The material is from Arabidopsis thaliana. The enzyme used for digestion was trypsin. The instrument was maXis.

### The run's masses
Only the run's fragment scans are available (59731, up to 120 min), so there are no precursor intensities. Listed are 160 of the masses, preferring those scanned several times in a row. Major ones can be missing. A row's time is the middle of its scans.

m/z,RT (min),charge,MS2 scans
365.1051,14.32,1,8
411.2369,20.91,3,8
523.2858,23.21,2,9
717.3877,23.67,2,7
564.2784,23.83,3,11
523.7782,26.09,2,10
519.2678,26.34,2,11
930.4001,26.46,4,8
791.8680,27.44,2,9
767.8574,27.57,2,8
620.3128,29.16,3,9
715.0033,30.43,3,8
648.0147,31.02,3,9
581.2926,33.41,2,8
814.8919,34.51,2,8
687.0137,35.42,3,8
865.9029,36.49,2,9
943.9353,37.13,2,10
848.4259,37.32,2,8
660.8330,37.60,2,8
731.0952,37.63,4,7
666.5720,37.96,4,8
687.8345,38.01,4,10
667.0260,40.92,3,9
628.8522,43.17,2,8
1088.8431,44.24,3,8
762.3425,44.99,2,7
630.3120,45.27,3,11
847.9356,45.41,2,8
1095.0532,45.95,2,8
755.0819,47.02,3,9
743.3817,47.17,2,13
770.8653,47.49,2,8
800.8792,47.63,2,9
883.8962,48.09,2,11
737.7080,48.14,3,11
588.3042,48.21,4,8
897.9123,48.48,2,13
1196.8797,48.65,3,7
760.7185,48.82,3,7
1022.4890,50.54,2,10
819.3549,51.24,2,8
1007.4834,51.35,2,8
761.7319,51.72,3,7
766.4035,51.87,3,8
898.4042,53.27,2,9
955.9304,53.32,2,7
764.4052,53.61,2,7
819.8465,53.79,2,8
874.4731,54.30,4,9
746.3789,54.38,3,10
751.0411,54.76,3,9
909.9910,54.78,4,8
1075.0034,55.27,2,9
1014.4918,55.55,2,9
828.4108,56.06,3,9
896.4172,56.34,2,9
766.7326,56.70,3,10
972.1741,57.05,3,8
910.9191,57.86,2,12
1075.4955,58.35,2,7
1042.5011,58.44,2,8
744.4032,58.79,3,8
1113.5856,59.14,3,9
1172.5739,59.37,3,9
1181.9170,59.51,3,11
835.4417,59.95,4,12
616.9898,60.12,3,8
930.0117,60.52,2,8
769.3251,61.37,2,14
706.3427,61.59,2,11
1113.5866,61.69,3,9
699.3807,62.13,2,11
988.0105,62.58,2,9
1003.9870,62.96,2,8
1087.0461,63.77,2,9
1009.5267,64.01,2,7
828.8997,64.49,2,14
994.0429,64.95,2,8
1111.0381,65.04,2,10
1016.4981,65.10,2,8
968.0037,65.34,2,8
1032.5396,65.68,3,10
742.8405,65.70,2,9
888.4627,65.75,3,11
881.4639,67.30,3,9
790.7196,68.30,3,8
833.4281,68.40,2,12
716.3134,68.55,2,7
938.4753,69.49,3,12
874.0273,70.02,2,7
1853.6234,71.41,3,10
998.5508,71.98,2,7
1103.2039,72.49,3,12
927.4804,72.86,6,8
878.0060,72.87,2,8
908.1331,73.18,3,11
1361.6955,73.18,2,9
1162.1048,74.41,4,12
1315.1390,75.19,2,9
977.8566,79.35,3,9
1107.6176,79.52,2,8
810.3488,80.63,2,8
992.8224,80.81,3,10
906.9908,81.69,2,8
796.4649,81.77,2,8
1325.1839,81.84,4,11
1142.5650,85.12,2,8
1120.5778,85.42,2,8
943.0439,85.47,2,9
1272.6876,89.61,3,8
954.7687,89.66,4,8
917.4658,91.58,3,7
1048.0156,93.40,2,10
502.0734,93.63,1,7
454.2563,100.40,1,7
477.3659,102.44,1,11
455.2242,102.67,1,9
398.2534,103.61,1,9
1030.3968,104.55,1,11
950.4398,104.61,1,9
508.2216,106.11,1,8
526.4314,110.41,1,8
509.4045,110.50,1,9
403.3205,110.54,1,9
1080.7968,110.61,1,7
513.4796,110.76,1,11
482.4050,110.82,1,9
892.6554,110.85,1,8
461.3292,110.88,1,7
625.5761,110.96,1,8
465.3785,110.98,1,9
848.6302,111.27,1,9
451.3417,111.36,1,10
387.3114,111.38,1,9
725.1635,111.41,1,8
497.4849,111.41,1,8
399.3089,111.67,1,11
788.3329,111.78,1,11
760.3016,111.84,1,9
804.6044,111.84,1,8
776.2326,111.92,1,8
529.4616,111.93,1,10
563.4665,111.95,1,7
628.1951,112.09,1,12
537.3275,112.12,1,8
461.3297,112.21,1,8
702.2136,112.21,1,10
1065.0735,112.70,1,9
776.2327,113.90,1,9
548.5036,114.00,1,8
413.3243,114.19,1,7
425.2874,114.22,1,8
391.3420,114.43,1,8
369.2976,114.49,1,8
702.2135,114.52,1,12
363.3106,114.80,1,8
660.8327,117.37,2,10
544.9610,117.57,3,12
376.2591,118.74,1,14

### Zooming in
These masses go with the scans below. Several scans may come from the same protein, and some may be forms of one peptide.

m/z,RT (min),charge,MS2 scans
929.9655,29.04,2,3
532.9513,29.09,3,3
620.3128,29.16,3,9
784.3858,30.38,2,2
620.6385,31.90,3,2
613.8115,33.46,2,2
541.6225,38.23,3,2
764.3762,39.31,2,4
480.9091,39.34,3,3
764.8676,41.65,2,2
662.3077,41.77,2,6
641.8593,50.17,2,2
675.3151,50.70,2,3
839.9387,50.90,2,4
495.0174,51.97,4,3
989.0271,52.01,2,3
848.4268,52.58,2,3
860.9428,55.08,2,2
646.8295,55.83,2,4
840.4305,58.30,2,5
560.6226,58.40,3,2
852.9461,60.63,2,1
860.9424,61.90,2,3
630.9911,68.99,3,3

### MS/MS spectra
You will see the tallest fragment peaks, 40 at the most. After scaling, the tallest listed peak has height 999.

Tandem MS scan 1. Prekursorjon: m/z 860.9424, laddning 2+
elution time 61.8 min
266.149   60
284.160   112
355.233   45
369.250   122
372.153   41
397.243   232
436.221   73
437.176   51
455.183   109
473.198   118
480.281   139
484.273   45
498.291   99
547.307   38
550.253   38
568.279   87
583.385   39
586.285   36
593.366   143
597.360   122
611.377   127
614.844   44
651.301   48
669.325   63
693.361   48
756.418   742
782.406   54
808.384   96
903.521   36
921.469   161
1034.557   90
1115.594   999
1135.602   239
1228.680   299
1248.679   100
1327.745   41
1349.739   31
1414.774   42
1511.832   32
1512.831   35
Peak labels:
mz,ion
436.221,y4
693.361,y7 +SGI
808.384,y8 +D
921.469,y9 +I
1034.557,y10 +I
1135.602,y11 +T
1248.679,y12 +L
1349.739,y13 +T
372.153,b3 +[+42.0106]-TNN
473.198,b4 +T
586.285,b5 +L
455.183,b4-18
568.279,b5-18
669.325,b6-18
782.406,b7-18
Best match: [+42.0106]-TNNTLTIIDSGIGMTK
Conf.: fairly confident
Competing matches: none in contention
From: Heat shock protein 90-2 (HSP90-2, P55737) (or a close relative)

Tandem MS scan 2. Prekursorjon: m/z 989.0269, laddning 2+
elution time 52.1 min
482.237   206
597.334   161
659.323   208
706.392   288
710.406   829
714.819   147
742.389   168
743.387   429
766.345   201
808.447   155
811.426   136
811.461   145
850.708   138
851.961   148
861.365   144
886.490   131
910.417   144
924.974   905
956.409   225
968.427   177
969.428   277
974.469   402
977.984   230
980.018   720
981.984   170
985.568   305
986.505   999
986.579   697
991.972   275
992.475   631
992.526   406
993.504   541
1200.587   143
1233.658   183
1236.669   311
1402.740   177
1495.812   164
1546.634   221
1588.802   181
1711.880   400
Peak labels:
mz,ion
985.568,y8
1495.812,y12
1711.880,y14 +SE
924.974,y15(2+) +H
482.237,b4
742.389,b6 +FI
992.475,b8 +SY
1402.740,b12
1588.802,b13 +W
974.469,b8-18
980.018,precursor-18(2+)
597.334,int PISLW
Best match: KHSEFISYPISLWIEK
Conf.: fairly confident
Competing matches: none in contention
From: Heat shock protein 90-2 (HSP90-2, P55737) (or a close relative)

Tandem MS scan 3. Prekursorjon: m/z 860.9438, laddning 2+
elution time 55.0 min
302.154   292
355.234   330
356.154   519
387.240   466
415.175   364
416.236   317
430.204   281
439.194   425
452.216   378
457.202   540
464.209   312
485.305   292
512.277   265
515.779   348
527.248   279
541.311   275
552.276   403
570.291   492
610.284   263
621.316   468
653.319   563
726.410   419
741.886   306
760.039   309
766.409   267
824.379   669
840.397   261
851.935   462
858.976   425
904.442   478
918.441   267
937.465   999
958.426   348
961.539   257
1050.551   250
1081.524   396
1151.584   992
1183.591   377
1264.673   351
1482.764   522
Peak labels:
mz,ion
452.216,y4
824.379,y8
937.465,y9 +I
1050.551,y10 +I
1151.584,y11 +T
1264.673,y12 +L
356.154,b3 +[+26.0157]-TNN
457.202,b4 +T
570.291,b5 +L
439.194,b4-18
552.276,b5-18
653.319,b6-18
766.409,b7-18
851.935,precursor-18(2+)
Best match: [+26.0157]-TNNTLTIIDSGIGM[+15.9949]TK
Conf.: tentative
Competing matches: none in contention
From: Heat shock protein 90-2 (HSP90-2, P55737) (or a close relative), if the peptide is right

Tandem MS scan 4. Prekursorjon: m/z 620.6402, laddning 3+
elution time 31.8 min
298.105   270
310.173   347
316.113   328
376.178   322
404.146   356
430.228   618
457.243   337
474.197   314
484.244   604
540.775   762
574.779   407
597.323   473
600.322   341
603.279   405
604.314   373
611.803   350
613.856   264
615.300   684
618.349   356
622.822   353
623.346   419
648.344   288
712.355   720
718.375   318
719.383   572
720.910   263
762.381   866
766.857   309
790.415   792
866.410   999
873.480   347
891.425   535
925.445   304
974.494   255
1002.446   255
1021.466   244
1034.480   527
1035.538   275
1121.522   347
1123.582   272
Peak labels:
mz,ion
310.173,y2 +YK
457.243,y3 +F
762.381,y6 +YAA
891.425,y7 +E
574.779,y9(2+) +KE
866.410,y14(2+)
484.244,b4
597.323,b5 +I
712.355,b6 +N[+0.9840]
1002.446,y8-18
766.857,b13-18(2+)
Best match: KPEEIN[+0.9840]KEEYAAFYK
Conf.: confident
Competing matches: none in contention
From: Heat shock protein 90-2 (HSP90-2, P55737) (or a close relative)

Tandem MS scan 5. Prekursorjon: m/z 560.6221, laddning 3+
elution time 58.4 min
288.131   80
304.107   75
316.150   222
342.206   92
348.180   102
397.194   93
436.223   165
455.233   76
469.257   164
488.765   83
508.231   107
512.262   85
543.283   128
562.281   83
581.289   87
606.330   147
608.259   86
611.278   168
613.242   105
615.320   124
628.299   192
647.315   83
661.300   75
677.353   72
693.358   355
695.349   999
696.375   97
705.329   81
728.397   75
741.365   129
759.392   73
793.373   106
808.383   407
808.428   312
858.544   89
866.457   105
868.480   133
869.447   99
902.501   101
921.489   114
Peak labels:
mz,ion
436.223,y4
606.330,y6 +GI
693.358,y7 +S
808.383,y8 +D
921.489,y9 +I
759.392,b7
628.299,b6-18
741.365,b7-18
316.150,int IDS
342.206,int IID
Best match: TN[+0.9840]NTLTIIDSGIGMTK
Conf.: tentative
Competing matches: TNN[+0.9840]TLTIIDSGIGMTK (tentative)
The site of the modification is ambiguous.
From: Heat shock protein 90-2 (HSP90-2, P55737) (or a close relative)

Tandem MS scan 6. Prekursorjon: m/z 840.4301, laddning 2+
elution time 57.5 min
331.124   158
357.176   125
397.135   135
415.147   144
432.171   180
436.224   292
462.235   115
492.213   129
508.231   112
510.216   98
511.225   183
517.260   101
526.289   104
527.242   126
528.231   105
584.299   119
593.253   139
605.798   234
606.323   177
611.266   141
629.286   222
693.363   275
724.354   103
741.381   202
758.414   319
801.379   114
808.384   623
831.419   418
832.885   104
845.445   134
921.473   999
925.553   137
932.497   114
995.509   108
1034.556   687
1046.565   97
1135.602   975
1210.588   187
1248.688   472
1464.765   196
Compared with scan 1, the neutral mass is about 41.02 Da lighter. Recurring here: that scan's y4, y7, y8, y9, y10, y11 and y12. Shifted by that mass: that scan's b3 to 331.124, b4 to 432.171.
Peak labels:
mz,ion
436.224,y4
606.323,y6 +GI
693.363,y7 +S
808.384,y8 +D
921.473,y9 +I
1034.556,y10 +I
1135.602,y11 +T
1248.688,y12 +L
1464.765,y14 +N[+0.9840]T
331.124,b3 +TNN[+0.9840]
432.171,b4 +T
415.147,b4-17
527.242,b5-18
528.231,b5-17
629.286,b6-17
741.381,b7-18
831.419,precursor-18(2+)
Best match: TNN[+0.9840]TLTIIDSGIGMTK
Conf.: leaning
Competing matches: TN[+0.9840]NTLTIIDSGIGMTK (doubtful)
The site of the modification is ambiguous.
From: Heat shock protein 90-2 (HSP90-2, P55737) (or a close relative)

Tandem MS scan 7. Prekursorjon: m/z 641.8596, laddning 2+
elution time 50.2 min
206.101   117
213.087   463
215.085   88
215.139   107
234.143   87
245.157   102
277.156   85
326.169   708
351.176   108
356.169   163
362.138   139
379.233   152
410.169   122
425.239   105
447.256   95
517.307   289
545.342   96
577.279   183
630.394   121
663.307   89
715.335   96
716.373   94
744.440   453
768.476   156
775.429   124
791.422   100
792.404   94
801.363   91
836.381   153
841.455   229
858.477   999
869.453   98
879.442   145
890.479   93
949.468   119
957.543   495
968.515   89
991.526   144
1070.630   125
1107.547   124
Peak labels:
mz,ion
517.307,y5
630.394,y6 +L
744.440,y7 +N
858.477,y8 +N
957.543,y9 +V
1070.630,y10 +L
213.087,b2 +[+26.0157]-AD
326.169,b3 +L
425.239,b4 +V
841.455,y8-17
215.139,int TI
Best match: [+26.0157]-ADLVNNLGTIAR
Conf.: fairly confident
Competing matches: none in contention
From: Heat shock protein 90-2 (HSP90-2, P55737) (or a close relative)

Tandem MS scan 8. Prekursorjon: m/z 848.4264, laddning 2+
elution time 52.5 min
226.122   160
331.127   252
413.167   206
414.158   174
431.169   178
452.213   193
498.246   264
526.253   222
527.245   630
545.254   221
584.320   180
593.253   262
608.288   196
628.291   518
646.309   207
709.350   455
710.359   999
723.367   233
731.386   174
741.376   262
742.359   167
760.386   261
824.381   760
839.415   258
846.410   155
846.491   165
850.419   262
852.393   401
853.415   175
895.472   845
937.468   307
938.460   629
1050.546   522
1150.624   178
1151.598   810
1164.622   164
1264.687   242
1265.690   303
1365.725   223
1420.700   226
Peak labels:
mz,ion
452.213,y4
709.350,y7 +SGI
824.381,y8 +D
937.468,y9 +I
1050.546,y10 +I
1151.598,y11 +T
1264.687,y12 +L
1365.725,y13 +T
331.127,b3 +TN[+0.9840]N
545.254,b5 +TL
646.309,b6 +T
760.386,y8-64
731.386,y14-18(2+)
414.158,b4-18
527.245,b5-18
628.291,b6-18
741.376,b7-18
742.359,b7-17
839.415,precursor-18(2+)
1265.690,y12+i
Best match: TN[+0.9840]NTLTIIDSGIGM[+15.9949]TK
Conf.: leaning
Competing matches: TNN[+0.9840]TLTIIDSGIGM[+15.9949]TK (doubtful)
The site of the modification is ambiguous.
From: Heat shock protein 90-2 (HSP90-2, P55737) (or a close relative)

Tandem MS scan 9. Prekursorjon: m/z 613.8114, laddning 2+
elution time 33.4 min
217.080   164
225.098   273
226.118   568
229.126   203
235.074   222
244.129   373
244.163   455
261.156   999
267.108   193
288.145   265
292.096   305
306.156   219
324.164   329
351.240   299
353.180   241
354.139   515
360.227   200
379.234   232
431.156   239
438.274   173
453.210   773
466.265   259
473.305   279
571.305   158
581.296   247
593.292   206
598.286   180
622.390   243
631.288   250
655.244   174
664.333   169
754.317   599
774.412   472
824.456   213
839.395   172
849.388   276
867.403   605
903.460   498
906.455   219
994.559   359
Peak labels:
mz,ion
261.156,y2 +NK
360.227,y3 +V
473.305,y4 +L
774.412,y6 +WD
903.460,y7 +E
324.164,b3 +VSH
453.210,b4 +E
754.317,b6 +WD
867.403,b7 +L
244.129,y2-17
571.305,y5-17
306.156,b3-18
849.388,b7-18
225.098,int SH
267.108,int HE
354.139,int SHE
431.156,int EWD
Best match: VSHEWDLVNK
Conf.: confident
Competing matches: none in contention
From: Heat shock protein 90-2 (HSP90-2, P55737) (or a close relative)

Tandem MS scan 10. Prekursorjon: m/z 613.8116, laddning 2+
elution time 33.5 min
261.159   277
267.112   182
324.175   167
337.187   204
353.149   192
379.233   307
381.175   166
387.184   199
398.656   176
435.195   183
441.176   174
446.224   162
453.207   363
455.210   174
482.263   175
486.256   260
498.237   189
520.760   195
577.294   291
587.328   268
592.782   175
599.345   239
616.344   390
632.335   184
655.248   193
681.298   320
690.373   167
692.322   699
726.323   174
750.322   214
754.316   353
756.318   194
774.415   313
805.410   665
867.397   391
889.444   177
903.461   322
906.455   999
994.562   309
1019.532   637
Same precursor as scan 9 and at about the same time. Shared peaks include that scan's b4, b6, b7, y2, y6 and y7.
Peak labels:
mz,ion
261.159,y2 +NK
774.415,y6
903.461,y7 +E
520.760,y8(2+) +H
453.207,b4
754.316,b6 +WD
867.397,b7 +L
435.195,b4-18
726.323,a6
Best match: VSHEWDLVNK
Conf.: confident
Competing matches: none in contention
From: Heat shock protein 90-2 (HSP90-2, P55737) (or a close relative)

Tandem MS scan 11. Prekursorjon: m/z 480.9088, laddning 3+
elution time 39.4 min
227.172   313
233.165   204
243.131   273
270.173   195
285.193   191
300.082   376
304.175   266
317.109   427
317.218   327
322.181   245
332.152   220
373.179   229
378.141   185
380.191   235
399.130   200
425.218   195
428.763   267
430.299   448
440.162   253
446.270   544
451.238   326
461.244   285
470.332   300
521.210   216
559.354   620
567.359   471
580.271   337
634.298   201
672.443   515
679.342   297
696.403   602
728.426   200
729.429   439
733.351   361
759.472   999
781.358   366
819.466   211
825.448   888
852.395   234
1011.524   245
Peak labels:
mz,ion
317.218,y3 +AVK
430.299,y4 +L
567.359,y5 +H
696.403,y6 +E
825.448,y7 +E
1011.524,y8 +W
317.109,int SND
380.191,int EHL
Best match: LSNDWEEHLAVK
Conf.: confident
Competing matches: none in contention
From: Heat shock protein 90-2 (HSP90-2, P55737) (or a close relative)

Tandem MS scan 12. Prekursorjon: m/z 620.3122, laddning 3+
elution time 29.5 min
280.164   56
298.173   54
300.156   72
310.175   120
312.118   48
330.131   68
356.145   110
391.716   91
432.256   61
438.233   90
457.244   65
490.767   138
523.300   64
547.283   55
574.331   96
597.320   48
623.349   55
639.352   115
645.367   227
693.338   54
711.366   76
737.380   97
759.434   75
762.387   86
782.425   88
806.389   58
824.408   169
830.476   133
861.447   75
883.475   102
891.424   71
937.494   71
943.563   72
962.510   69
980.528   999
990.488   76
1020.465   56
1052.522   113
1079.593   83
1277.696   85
Against scan 4, this peptide measures about 0.98 Da lighter. Recurring here: that scan's b5, y2, y3, y6 and y7. Moved by the same mass: that scan's b6 to 711.366.
Peak labels:
mz,ion
310.175,y2 +YK
457.244,y3 +F
762.387,y6 +YAA
891.424,y7 +E
1020.465,y8 +E
597.320,b5
711.366,b6 +N
693.338,b12-17(2+)
Best match: KPEEINKEEYAAFYK
Conf.: fairly confident
Competing matches: none in contention
From: Heat shock protein 90-2 (HSP90-2, P55737) (or a close relative)
Probable co-eluting peptide: LADLSSSTSVTR [z=2] - b3 300.156, y7 737.380, y8 824.408, y9 937.494, y10 1052.522

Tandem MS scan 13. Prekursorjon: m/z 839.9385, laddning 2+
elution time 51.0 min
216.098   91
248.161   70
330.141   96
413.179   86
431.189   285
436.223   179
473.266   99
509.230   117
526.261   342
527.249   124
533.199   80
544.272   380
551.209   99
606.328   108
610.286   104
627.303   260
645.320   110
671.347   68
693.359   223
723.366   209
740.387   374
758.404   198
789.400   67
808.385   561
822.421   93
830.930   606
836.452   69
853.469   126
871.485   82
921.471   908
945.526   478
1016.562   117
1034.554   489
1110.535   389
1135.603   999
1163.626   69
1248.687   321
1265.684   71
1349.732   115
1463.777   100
Compared with scan 1, the neutral mass is about 42.01 Da lighter. The peaks in common include that scan's y4, y7, y8, y9, y10, y11, y12 and y13. Moved by the same mass: scan 1's b3 to 330.141, b4 to 431.189, b5 to 544.272.
Peak labels:
mz,ion
248.161,y2 +TK
436.223,y4 +GM
606.328,y6 +GI
693.359,y7 +S
808.385,y8 +D
921.471,y9 +I
1034.554,y10 +I
1135.603,y11 +T
1248.687,y12 +L
1349.732,y13 +T
1463.777,y14 +N
216.098,b2 +TN
330.141,b3 +N
431.189,b4 +T
544.272,b5 +L
645.320,b6 +T
758.404,b7 +I
871.485,b8 +I
413.179,b4-18
526.261,b5-18
527.249,b5-17
627.303,b6-18
740.387,b7-18
830.930,precursor-18(2+)
Best match: TNNTLTIIDSGIGMTK
Conf.: confident
Competing matches: none in contention
From: Heat shock protein 90-2 (HSP90-2, P55737) (or a close relative)

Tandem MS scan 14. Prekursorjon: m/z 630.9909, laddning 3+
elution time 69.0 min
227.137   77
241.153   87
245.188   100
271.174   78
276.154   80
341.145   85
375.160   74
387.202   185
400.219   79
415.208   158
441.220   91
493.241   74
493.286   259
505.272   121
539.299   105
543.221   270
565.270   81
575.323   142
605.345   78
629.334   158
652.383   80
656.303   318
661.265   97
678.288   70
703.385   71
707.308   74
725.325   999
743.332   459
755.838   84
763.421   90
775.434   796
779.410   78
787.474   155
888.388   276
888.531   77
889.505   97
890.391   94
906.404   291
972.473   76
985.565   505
Compared with scan 2, the neutral mass is about 86.09 Da lighter. Shared peaks include scan 2's y8. Shifted by that mass: that scan's b6 to 656.303 (b5 here), b8 to 906.404 (b7 here).
Peak labels:
mz,ion
276.154,y2 +EK
575.323,y4 +WI
775.434,y6 +SL
888.531,y7 +I
985.565,y8 +P
493.286,y8(2+)
543.221,b4
656.303,b5 +I
743.332,b6 +S
906.404,b7 +Y
725.325,b6-18
888.388,b7-18
387.202,int SLW
Best match: [+42.0106]-HSEFISYPISLWIEK
Conf.: leaning
Competing matches: none in contention
From: Heat shock protein 90-2 (HSP90-2, P55737) (or a close relative), if the peptide is right

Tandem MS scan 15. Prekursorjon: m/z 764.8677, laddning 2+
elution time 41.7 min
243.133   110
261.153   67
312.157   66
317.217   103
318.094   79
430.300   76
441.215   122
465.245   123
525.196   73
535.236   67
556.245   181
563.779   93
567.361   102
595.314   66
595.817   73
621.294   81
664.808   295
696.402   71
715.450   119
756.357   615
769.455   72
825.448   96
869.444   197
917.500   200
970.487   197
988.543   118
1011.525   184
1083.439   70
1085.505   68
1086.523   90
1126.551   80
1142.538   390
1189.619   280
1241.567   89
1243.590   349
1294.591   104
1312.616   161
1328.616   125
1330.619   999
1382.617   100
Against scan 11, this peptide measures about 88.02 Da heavier. Shared peaks include scan 11's y3, y4, y5, y6, y7 and y8.
Peak labels:
mz,ion
317.217,y3 +AVK
430.300,y4 +L
567.361,y5 +H
696.402,y6 +E
825.448,y7 +E
1011.525,y8 +W
1126.551,y9 +D
563.779,y9(2+)
1241.567,y10 +N[+0.9840]
621.294,y10(2+)
1328.616,y11 +S
664.808,y11(2+)
1382.617,b12
756.357,precursor-17(2+)
318.094,int SN[+0.9840]D
Best match: SLSN[+0.9840]DWEEHLAVK
Conf.: confident
Competing matches: none in contention
From: Heat shock protein 90-2 (HSP90-2, P55737) (or a close relative)

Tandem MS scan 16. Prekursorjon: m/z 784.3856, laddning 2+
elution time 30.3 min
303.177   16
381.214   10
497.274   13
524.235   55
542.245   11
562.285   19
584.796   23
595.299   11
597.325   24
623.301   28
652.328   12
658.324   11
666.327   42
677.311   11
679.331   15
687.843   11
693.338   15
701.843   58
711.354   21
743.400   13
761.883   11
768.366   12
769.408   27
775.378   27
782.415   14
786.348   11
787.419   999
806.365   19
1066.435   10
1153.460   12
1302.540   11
Peak labels:
mz,ion
597.325,b5
711.354,b6 +N
666.327,b11(2+)
701.843,b12(2+) +A
693.338,b12-17(2+)
775.378,precursor-18(2+)
Best match: KPEEINKEEYAAF
Conf.: leaning
Competing matches: none in contention
From: Heat shock protein 90-2 (HSP90-2, P55737) (or a close relative), if the peptide is right

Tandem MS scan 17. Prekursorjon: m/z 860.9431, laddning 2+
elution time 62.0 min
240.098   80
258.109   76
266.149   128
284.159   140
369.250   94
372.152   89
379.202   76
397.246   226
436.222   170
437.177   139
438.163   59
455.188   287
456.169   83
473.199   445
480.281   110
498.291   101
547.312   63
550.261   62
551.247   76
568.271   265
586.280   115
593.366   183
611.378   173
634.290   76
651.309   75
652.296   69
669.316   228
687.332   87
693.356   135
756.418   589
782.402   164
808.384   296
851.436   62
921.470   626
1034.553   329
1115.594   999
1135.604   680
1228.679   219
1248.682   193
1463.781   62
The same precursor as scan 1 and at about the same time. Shared peaks include scan 1's b5, y4, y7, y8, y9, y10, y11 and y12.
Peak labels:
mz,ion
379.202,y3 +MTK
436.222,y4 +G
693.356,y7 +SGI
808.384,y8 +D
921.470,y9 +I
1034.553,y10 +I
1135.604,y11 +T
1248.682,y12 +L
1463.781,y14 +NT
258.109,b2 +[+42.0106]-TN
372.152,b3 +N
473.199,b4 +T
586.280,b5 +L
687.332,b6 +T
240.098,b2-18
455.188,b4-18
456.169,b4-17
568.271,b5-18
669.316,b6-18
782.402,b7-18
Best match: [+42.0106]-TNNTLTIIDSGIGMTK
Conf.: fairly confident
Competing matches: none in contention
From: Heat shock protein 90-2 (HSP90-2, P55737) (or a close relative)

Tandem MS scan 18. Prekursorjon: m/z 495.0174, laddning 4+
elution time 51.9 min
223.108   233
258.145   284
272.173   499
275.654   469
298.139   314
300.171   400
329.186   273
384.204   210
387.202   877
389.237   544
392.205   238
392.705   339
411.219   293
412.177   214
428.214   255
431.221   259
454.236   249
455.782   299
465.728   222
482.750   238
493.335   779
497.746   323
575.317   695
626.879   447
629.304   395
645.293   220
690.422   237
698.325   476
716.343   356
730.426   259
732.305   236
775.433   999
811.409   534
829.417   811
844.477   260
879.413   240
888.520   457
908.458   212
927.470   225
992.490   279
Peak labels:
mz,ion
389.237,y3 +IEK
575.317,y4 +W
775.433,y6 +SL
888.520,y7 +I
629.304,b5
829.417,b7 +IS
992.490,b8 +Y
258.145,y2-18
811.409,b7-18
387.202,int SLW
Best match: KHSEFISYPISLWIEK
Conf.: fairly confident
Competing matches: none in contention
From: Heat shock protein 90-2 (HSP90-2, P55737) (or a close relative)

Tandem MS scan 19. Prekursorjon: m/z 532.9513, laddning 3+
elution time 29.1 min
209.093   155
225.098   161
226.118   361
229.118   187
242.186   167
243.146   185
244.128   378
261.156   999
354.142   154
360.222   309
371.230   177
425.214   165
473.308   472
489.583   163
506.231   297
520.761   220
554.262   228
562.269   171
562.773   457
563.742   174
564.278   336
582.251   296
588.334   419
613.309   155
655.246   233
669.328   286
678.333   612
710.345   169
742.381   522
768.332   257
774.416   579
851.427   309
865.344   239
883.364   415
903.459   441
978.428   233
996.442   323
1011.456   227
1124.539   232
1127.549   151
Compared with scan 10, this peptide measures about 370.22 Da heavier. Shared peaks include that scan's y2, y6, y7 and y8(2+). Shifted by that mass: that scan's b6 to 1124.539 (b9 here).
Peak labels:
mz,ion
261.156,y2 +NK
360.222,y3 +V
473.308,y4 +L
588.334,y5 +D
774.416,y6 +W
903.459,y7 +E
520.761,y8(2+) +H
1127.549,y9 +S
564.278,y9(2+)
678.333,y11(2+) +EV
742.381,y12(2+) +K
242.186,b2 +IK
371.230,b3 +E
1124.539,b9
562.773,b9(2+)
243.146,y2-18
244.128,y2-17
669.328,y11-18(2+)
554.262,b9-17(2+)
225.098,int SH
229.118,int EV
354.142,int SHE
Best match: IKEVSHEWDLVNK
Conf.: confident
Competing matches: none in contention
From: Heat shock protein 90-2 (HSP90-2, P55737) (or a close relative)

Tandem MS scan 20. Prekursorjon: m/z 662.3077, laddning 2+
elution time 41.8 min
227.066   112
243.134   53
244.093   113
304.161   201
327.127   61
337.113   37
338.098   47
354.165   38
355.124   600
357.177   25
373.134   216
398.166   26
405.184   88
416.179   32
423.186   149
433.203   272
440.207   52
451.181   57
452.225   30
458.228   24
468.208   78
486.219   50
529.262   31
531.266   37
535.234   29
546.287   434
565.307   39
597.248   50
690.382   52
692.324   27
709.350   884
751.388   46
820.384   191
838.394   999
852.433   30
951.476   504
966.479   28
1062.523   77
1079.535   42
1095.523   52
Peak labels:
mz,ion
304.161,y2 +ER
433.203,y3 +E
546.287,y4 +L
709.350,y5 +Y
838.394,y6 +E
951.476,y7 +L
1079.535,y8 +Q
373.134,b3 +EDQ
486.219,b4 +L
416.179,y3-17
529.262,y4-17
692.324,y5-17
820.384,y6-18
531.266,y8-18(2+)
227.066,b2-18
355.124,b3-18
468.208,b4-18
597.248,b5-18
243.134,int LE
244.093,int DQ
357.177,int DQL
Best match: EDQLEYLEER
Conf.: confident
Competing matches: none in contention
From: Heat shock protein 90-2 (HSP90-2, P55737)

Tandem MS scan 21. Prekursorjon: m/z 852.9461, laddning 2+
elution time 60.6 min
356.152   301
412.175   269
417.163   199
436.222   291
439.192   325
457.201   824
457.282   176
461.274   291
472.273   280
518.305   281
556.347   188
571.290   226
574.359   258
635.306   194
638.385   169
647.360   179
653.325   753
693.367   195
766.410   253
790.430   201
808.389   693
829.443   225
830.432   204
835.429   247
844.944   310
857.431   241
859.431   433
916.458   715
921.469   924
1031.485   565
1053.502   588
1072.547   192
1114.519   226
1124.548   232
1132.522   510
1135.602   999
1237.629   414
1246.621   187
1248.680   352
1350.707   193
Peak labels:
mz,ion
436.222,y4
693.367,y7 +SGI
808.389,y8 +D
921.469,y9 +I
1135.602,y11 +TI
1248.680,y12 +L
356.152,b3 +[+26.0157]-TNN
457.201,b4 +T
439.192,b4-18
653.325,b6-18
766.410,b7-18
Best match: [+26.0157]-TNNTLTIIDSGIGMTK
Conf.: tentative
Competing matches: none in contention
From: Heat shock protein 90-2 (HSP90-2, P55737) (or a close relative), if the peptide is right

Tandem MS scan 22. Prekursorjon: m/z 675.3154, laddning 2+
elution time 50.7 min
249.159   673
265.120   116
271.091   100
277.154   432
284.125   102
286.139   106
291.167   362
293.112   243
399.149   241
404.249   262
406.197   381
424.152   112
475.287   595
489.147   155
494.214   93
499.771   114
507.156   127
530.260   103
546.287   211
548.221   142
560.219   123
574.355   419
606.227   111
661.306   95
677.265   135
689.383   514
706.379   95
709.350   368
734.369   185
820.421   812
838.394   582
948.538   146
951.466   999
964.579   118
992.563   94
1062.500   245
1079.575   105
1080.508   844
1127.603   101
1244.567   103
Against scan 20, this peptide measures about 26.02 Da heavier. Recurring here: that scan's y4, y5, y6 and y7. Shifted by that mass: that scan's b3 to 399.149.
Peak labels:
mz,ion
546.287,y4
709.350,y5 +Y
838.394,y6 +E
951.466,y7 +L
271.091,b2 +[+26.0157]-ED
399.149,b3 +Q
1062.500,y8-17
406.197,int LEY
Best match: [+26.0157]-EDQLEYLEER
Conf.: leaning
Competing matches: none in contention
From: Heat shock protein 90-2 (HSP90-2, P55737), if the peptide is right

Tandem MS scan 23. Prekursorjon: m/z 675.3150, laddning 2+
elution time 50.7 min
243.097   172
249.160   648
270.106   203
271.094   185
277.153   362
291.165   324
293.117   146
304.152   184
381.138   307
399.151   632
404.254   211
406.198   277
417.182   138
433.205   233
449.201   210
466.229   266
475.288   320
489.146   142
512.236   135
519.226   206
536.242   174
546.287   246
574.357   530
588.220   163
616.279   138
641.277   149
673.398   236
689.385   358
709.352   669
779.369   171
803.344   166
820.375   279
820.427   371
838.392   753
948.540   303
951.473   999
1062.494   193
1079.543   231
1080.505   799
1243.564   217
Compared with scan 20, the neutral mass is about 26.01 Da heavier. The peaks in common include that scan's y3, y4, y5, y6, y7 and y8. Shifted by that mass: that scan's b3 to 399.151, b4 to 512.236.
Peak labels:
mz,ion
433.205,y3 +EER
546.287,y4 +L
709.352,y5 +Y
838.392,y6 +E
951.473,y7 +L
1079.543,y8 +Q
271.094,b2 +[+26.0157]-ED
399.151,b3 +Q
512.236,b4 +L
641.277,b5 +E
820.375,y6-18
381.138,b3-18
243.097,a2
249.160,int YL-28
277.153,int YL
406.198,int LEY
Best match: [+26.0157]-EDQLEYLEER
Conf.: fairly confident
Competing matches: none in contention
From: Heat shock protein 90-2 (HSP90-2, P55737)

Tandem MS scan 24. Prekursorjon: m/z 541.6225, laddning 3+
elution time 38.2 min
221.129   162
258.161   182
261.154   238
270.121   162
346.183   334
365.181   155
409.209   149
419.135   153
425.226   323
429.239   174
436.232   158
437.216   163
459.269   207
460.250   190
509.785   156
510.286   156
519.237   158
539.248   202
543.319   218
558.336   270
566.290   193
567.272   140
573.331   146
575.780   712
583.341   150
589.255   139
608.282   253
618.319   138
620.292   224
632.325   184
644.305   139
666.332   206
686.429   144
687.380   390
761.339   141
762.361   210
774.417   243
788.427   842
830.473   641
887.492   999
Peak labels: nothing assigned
Best match: no reliable match

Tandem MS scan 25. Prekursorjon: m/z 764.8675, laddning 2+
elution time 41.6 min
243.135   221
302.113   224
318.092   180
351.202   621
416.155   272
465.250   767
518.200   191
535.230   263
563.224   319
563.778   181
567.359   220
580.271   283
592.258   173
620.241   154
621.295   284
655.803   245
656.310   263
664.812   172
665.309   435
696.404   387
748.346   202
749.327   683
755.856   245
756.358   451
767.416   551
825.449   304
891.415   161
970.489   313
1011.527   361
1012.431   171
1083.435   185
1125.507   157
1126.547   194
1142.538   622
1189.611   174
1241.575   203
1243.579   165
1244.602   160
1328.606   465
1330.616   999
The same precursor as scan 15 and at about the same time. Shared peaks include that scan's y7, y8, y9, y9(2+), y10, y10(2+), y11 and y11(2+).
Peak labels:
mz,ion
567.359,y5
696.404,y6 +E
825.449,y7 +E
1011.527,y8 +W
1126.547,y9 +D
563.778,y9(2+)
1241.575,y10 +N[+0.9840]
621.295,y10(2+)
1328.606,y11 +S
664.812,y11(2+)
518.200,b5
655.803,y11-18(2+)
755.856,precursor-18(2+)
756.358,precursor-17(2+)
318.092,int SN[+0.9840]D
656.310,y11-18(2+)+i
Best match: SLSN[+0.9840]DWEEHLAVK
Conf.: confident
Competing matches: none in contention
From: Heat shock protein 90-2 (HSP90-2, P55737) (or a close relative)

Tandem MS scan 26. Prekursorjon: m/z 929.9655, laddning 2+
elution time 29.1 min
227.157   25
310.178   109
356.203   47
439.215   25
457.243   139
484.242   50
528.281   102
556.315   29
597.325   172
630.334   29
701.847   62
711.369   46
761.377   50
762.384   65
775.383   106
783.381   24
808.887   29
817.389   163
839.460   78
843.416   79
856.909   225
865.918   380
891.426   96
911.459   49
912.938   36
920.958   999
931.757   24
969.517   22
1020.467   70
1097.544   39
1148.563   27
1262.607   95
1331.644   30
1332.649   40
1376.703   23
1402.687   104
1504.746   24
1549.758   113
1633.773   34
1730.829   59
The same neutral mass as scan 12, at another charge and at about the same time. Recurring here: that scan's b5, b6, y2, y3, y6, y7 and y8.
Peak labels:
mz,ion
310.178,y2 +YK
457.243,y3 +F
528.281,y4 +A
762.384,y6 +YA
891.426,y7 +E
1020.467,y8 +E
1148.563,y9 +K
1262.607,y10 +N
1504.746,y12 +EI
1633.773,y13 +E
817.389,y13(2+)
1730.829,y14 +P
865.918,y14(2+)
484.242,b4
597.325,b5 +I
711.369,b6 +N
839.460,b7 +K
1097.544,b9 +EE
1331.644,b11 +YA
1402.687,b12 +A
701.847,b12(2+)
1549.758,b13 +F
775.383,b13(2+)
856.909,b14(2+) +Y
808.887,y13-17(2+)
920.958,precursor-18(2+)
1332.649,b11+i
Best match: KPEEINKEEYAAFYK
Conf.: confident
Competing matches: none in contention
From: Heat shock protein 90-2 (HSP90-2, P55737) (or a close relative)

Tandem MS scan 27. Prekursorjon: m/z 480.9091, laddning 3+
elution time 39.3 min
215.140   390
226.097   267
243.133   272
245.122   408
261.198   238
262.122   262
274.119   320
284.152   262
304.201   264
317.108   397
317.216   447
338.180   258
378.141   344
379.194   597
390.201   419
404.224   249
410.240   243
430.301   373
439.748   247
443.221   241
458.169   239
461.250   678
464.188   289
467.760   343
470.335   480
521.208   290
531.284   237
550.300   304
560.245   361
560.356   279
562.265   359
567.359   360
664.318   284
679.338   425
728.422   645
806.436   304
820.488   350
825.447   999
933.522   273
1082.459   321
The same precursor as scan 11 and at about the same time. The peaks in common include scan 11's y3, y4, y5 and y7.
Peak labels:
mz,ion
317.216,y3 +AVK
430.301,y4 +L
567.359,y5 +H
825.447,y7 +EE
664.318,y11(2+)
404.224,y7-18(2+)
Best match: LSNDWEEHLAVK
Conf.: fairly confident
Competing matches: none in contention
From: Heat shock protein 90-2 (HSP90-2, P55737) (or a close relative)

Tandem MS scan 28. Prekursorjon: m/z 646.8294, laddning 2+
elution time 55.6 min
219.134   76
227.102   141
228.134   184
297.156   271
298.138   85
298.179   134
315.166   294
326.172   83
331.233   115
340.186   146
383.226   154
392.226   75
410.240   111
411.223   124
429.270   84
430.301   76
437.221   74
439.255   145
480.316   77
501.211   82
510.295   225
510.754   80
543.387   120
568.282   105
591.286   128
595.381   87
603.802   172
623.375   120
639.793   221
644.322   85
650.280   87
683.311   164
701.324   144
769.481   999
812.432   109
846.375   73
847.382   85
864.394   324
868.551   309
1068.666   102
Peak labels:
mz,ion
219.134,y2 +SL
429.270,y4 +PI
501.211,b4
701.324,b6 +IS
864.394,b7 +Y
683.311,b6-18
846.375,b7-18
Best match: HSEFISYPISL
Conf.: fairly confident
Competing matches: none in contention
From: Heat shock protein 90-2 (HSP90-2, P55737) (or a close relative)

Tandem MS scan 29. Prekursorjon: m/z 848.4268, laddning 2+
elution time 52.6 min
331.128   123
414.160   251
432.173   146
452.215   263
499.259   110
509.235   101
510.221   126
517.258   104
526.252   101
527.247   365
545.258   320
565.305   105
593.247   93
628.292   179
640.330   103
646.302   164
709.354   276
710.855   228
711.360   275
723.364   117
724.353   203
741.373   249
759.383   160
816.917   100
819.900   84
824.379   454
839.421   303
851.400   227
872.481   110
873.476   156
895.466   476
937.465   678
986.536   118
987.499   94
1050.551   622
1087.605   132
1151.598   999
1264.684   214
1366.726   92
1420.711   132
Peak labels:
mz,ion
452.215,y4
565.305,y5 +I
709.354,y7 +SG
824.379,y8 +D
937.465,y9 +I
1050.551,y10 +I
1151.598,y11 +T
1264.684,y12 +L
331.128,b3 +TN[+0.9840]N
432.173,b4 +T
545.258,b5 +L
646.302,b6 +T
759.383,b7 +I
872.481,b8 +I
987.499,b9 +D
517.258,y10-17(2+)
1087.605,y11-64
414.160,b4-18
527.247,b5-18
628.292,b6-18
741.373,b7-18
839.421,precursor-18(2+)
Best match: TN[+0.9840]NTLTIIDSGIGM[+15.9949]TK
Conf.: tentative
Competing matches: TNN[+0.9840]TLTIIDSGIGM[+15.9949]TK (doubtful)
The site of the modification is ambiguous.
From: Heat shock protein 90-2 (HSP90-2, P55737) (or a close relative)

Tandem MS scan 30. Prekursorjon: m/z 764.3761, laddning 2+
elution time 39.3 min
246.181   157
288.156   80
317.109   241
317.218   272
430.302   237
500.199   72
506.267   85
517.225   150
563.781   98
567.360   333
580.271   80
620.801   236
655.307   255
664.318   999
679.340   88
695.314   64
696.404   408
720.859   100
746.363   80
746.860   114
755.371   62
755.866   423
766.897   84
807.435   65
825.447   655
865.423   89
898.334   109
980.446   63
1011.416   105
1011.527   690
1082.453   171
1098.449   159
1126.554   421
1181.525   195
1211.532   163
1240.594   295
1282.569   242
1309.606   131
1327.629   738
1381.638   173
Against scan 25, this peptide measures about 0.98 Da lighter. Shared peaks include scan 25's y5, y6, y7, y8, y9 and y9(2+). Moved by the same mass, divided by the ion's charge: that scan's b5 to 517.225, y10 to 1240.594, y10(2+) to 620.801, y11 to 1327.629, y11(2+) to 664.318.
Peak labels:
mz,ion
246.181,y2 +VK
317.218,y3 +A
430.302,y4 +L
567.360,y5 +H
696.404,y6 +E
825.447,y7 +E
1011.527,y8 +W
506.267,y8(2+)
1126.554,y9 +D
563.781,y9(2+)
1240.594,y10 +N
620.801,y10(2+)
1327.629,y11 +S
664.318,y11(2+)
720.859,y12(2+) +L
288.156,b3 +SLS
517.225,b5 +ND
1098.449,b9
1211.532,b10 +L
1282.569,b11 +A
1381.638,b12 +V
807.435,y7-18
1309.606,y11-18
655.307,y11-18(2+)
500.199,b5-17
755.371,precursor-18(2+)
755.866,precursor-17(2+)
317.109,int SND
Best match: SLSNDWEEHLAVK
Conf.: confident
Competing matches: none in contention
From: Heat shock protein 90-2 (HSP90-2, P55737) (or a close relative)

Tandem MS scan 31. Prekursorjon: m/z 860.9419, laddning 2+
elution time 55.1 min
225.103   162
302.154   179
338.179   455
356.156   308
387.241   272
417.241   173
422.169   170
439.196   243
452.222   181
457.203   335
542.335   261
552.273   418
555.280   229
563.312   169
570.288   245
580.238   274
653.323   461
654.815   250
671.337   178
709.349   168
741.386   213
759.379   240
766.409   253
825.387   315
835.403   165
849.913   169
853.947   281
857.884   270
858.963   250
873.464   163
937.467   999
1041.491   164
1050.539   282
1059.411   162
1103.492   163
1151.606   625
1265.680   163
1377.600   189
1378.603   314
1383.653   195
Peak labels:
mz,ion
452.222,y4
709.349,y7 +SGI
937.467,y9 +ID
1050.539,y10 +I
1151.606,y11 +T
356.156,b3 +[+26.0157]-TNN
457.203,b4 +T
570.288,b5 +L
671.337,b6 +T
873.464,y9-64
439.196,b4-18
552.273,b5-18
653.323,b6-18
766.409,b7-18
Best match: [+26.0157]-TNNTLTIIDSGIGM[+15.9949]TK
Conf.: tentative
Competing matches: none in contention
From: Heat shock protein 90-2 (HSP90-2, P55737) (or a close relative), if the peptide is right

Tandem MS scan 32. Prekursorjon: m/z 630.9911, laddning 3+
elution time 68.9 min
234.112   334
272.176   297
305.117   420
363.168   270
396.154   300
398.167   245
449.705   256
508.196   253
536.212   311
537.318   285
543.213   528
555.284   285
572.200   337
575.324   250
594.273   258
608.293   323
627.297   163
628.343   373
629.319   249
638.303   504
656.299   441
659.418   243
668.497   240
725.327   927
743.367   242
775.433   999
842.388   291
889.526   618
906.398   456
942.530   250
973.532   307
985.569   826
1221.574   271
Peak labels:
mz,ion
575.324,y4
775.433,y6 +SL
985.569,y8 +PI
396.154,b3 +[+42.0106]-HSE
543.213,b4 +F
656.299,b5 +I
906.398,b7 +SY
638.303,b5-18
725.327,b6-18
363.168,b6-18(2+)
Best match: [+42.0106]-HSEFISYPISLWIEK
Conf.: tentative
Competing matches: none in contention
From: Heat shock protein 90-2 (HSP90-2, P55737) (or a close relative), if the peptide is right

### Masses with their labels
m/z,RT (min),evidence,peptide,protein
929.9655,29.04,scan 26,KPEEINKEEYAAFYK,HSP90-2 (or a close relative)
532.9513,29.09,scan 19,IKEVSHEWDLVNK,HSP90-2 (or a close relative)
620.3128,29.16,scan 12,KPEEINKEEYAAFYK,HSP90-2 (or a close relative)
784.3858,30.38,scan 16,KPEEINKEEYAAF (uncertain),"HSP90-2 (or a close relative), if the peptide is right"
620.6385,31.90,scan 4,KPEEIN[+0.9840]KEEYAAFYK,HSP90-2 (or a close relative)
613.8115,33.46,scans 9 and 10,VSHEWDLVNK,HSP90-2 (or a close relative)
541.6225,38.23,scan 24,unlabelled,-
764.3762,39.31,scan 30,SLSNDWEEHLAVK,HSP90-2 (or a close relative)
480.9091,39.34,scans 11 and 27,LSNDWEEHLAVK,HSP90-2 (or a close relative)
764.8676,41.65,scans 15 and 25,SLSN[+0.9840]DWEEHLAVK,HSP90-2 (or a close relative)
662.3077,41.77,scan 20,EDQLEYLEER,HSP90-2
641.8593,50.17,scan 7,[+26.0157]-ADLVNNLGTIAR,HSP90-2 (or a close relative)
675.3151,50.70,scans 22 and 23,[+26.0157]-EDQLEYLEER,HSP90-2
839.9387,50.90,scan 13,TNNTLTIIDSGIGMTK,HSP90-2 (or a close relative)
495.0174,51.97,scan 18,KHSEFISYPISLWIEK,HSP90-2 (or a close relative)
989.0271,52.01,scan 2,KHSEFISYPISLWIEK,HSP90-2 (or a close relative)
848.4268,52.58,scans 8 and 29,TN[+0.9840]NTLTIIDSGIGM[+15.9949]TK (site uncertain),HSP90-2 (or a close relative)
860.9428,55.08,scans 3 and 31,[+26.0157]-TNNTLTIIDSGIGM[+15.9949]TK (only a guess),"HSP90-2 (or a close relative), if the peptide is right"
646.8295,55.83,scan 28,HSEFISYPISL,HSP90-2 (or a close relative)
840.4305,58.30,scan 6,TNN[+0.9840]TLTIIDSGIGMTK (site uncertain),HSP90-2 (or a close relative)
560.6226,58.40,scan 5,TN[+0.9840]NTLTIIDSGIGMTK (site uncertain),HSP90-2 (or a close relative)
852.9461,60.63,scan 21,[+26.0157]-TNNTLTIIDSGIGMTK (only a guess),"HSP90-2 (or a close relative), if the peptide is right"
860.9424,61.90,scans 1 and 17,[+42.0106]-TNNTLTIIDSGIGMTK,HSP90-2 (or a close relative)
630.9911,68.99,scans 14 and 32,[+42.0106]-HSEFISYPISLWIEK (uncertain),"HSP90-2 (or a close relative), if the peptide is right"

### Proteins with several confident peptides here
- Scans 1, 2, 4, 5, 6, 7, 8, 9, 10, 11, 12, 13, 15, 17, 18, 19, 20, 23, 25, 26, 27, 28, 29 and 30: 10 peptides of Heat shock protein 90-2 (HSP90-2, P55737). These scans cover residues 72-99, 180-189, 197-212, 251-263 and 271-298 of its 699 residues. 9 of the peptides could also come from a close relative. Scans 3, 14, 16, 21, 22, 31 and 32 may belong here too.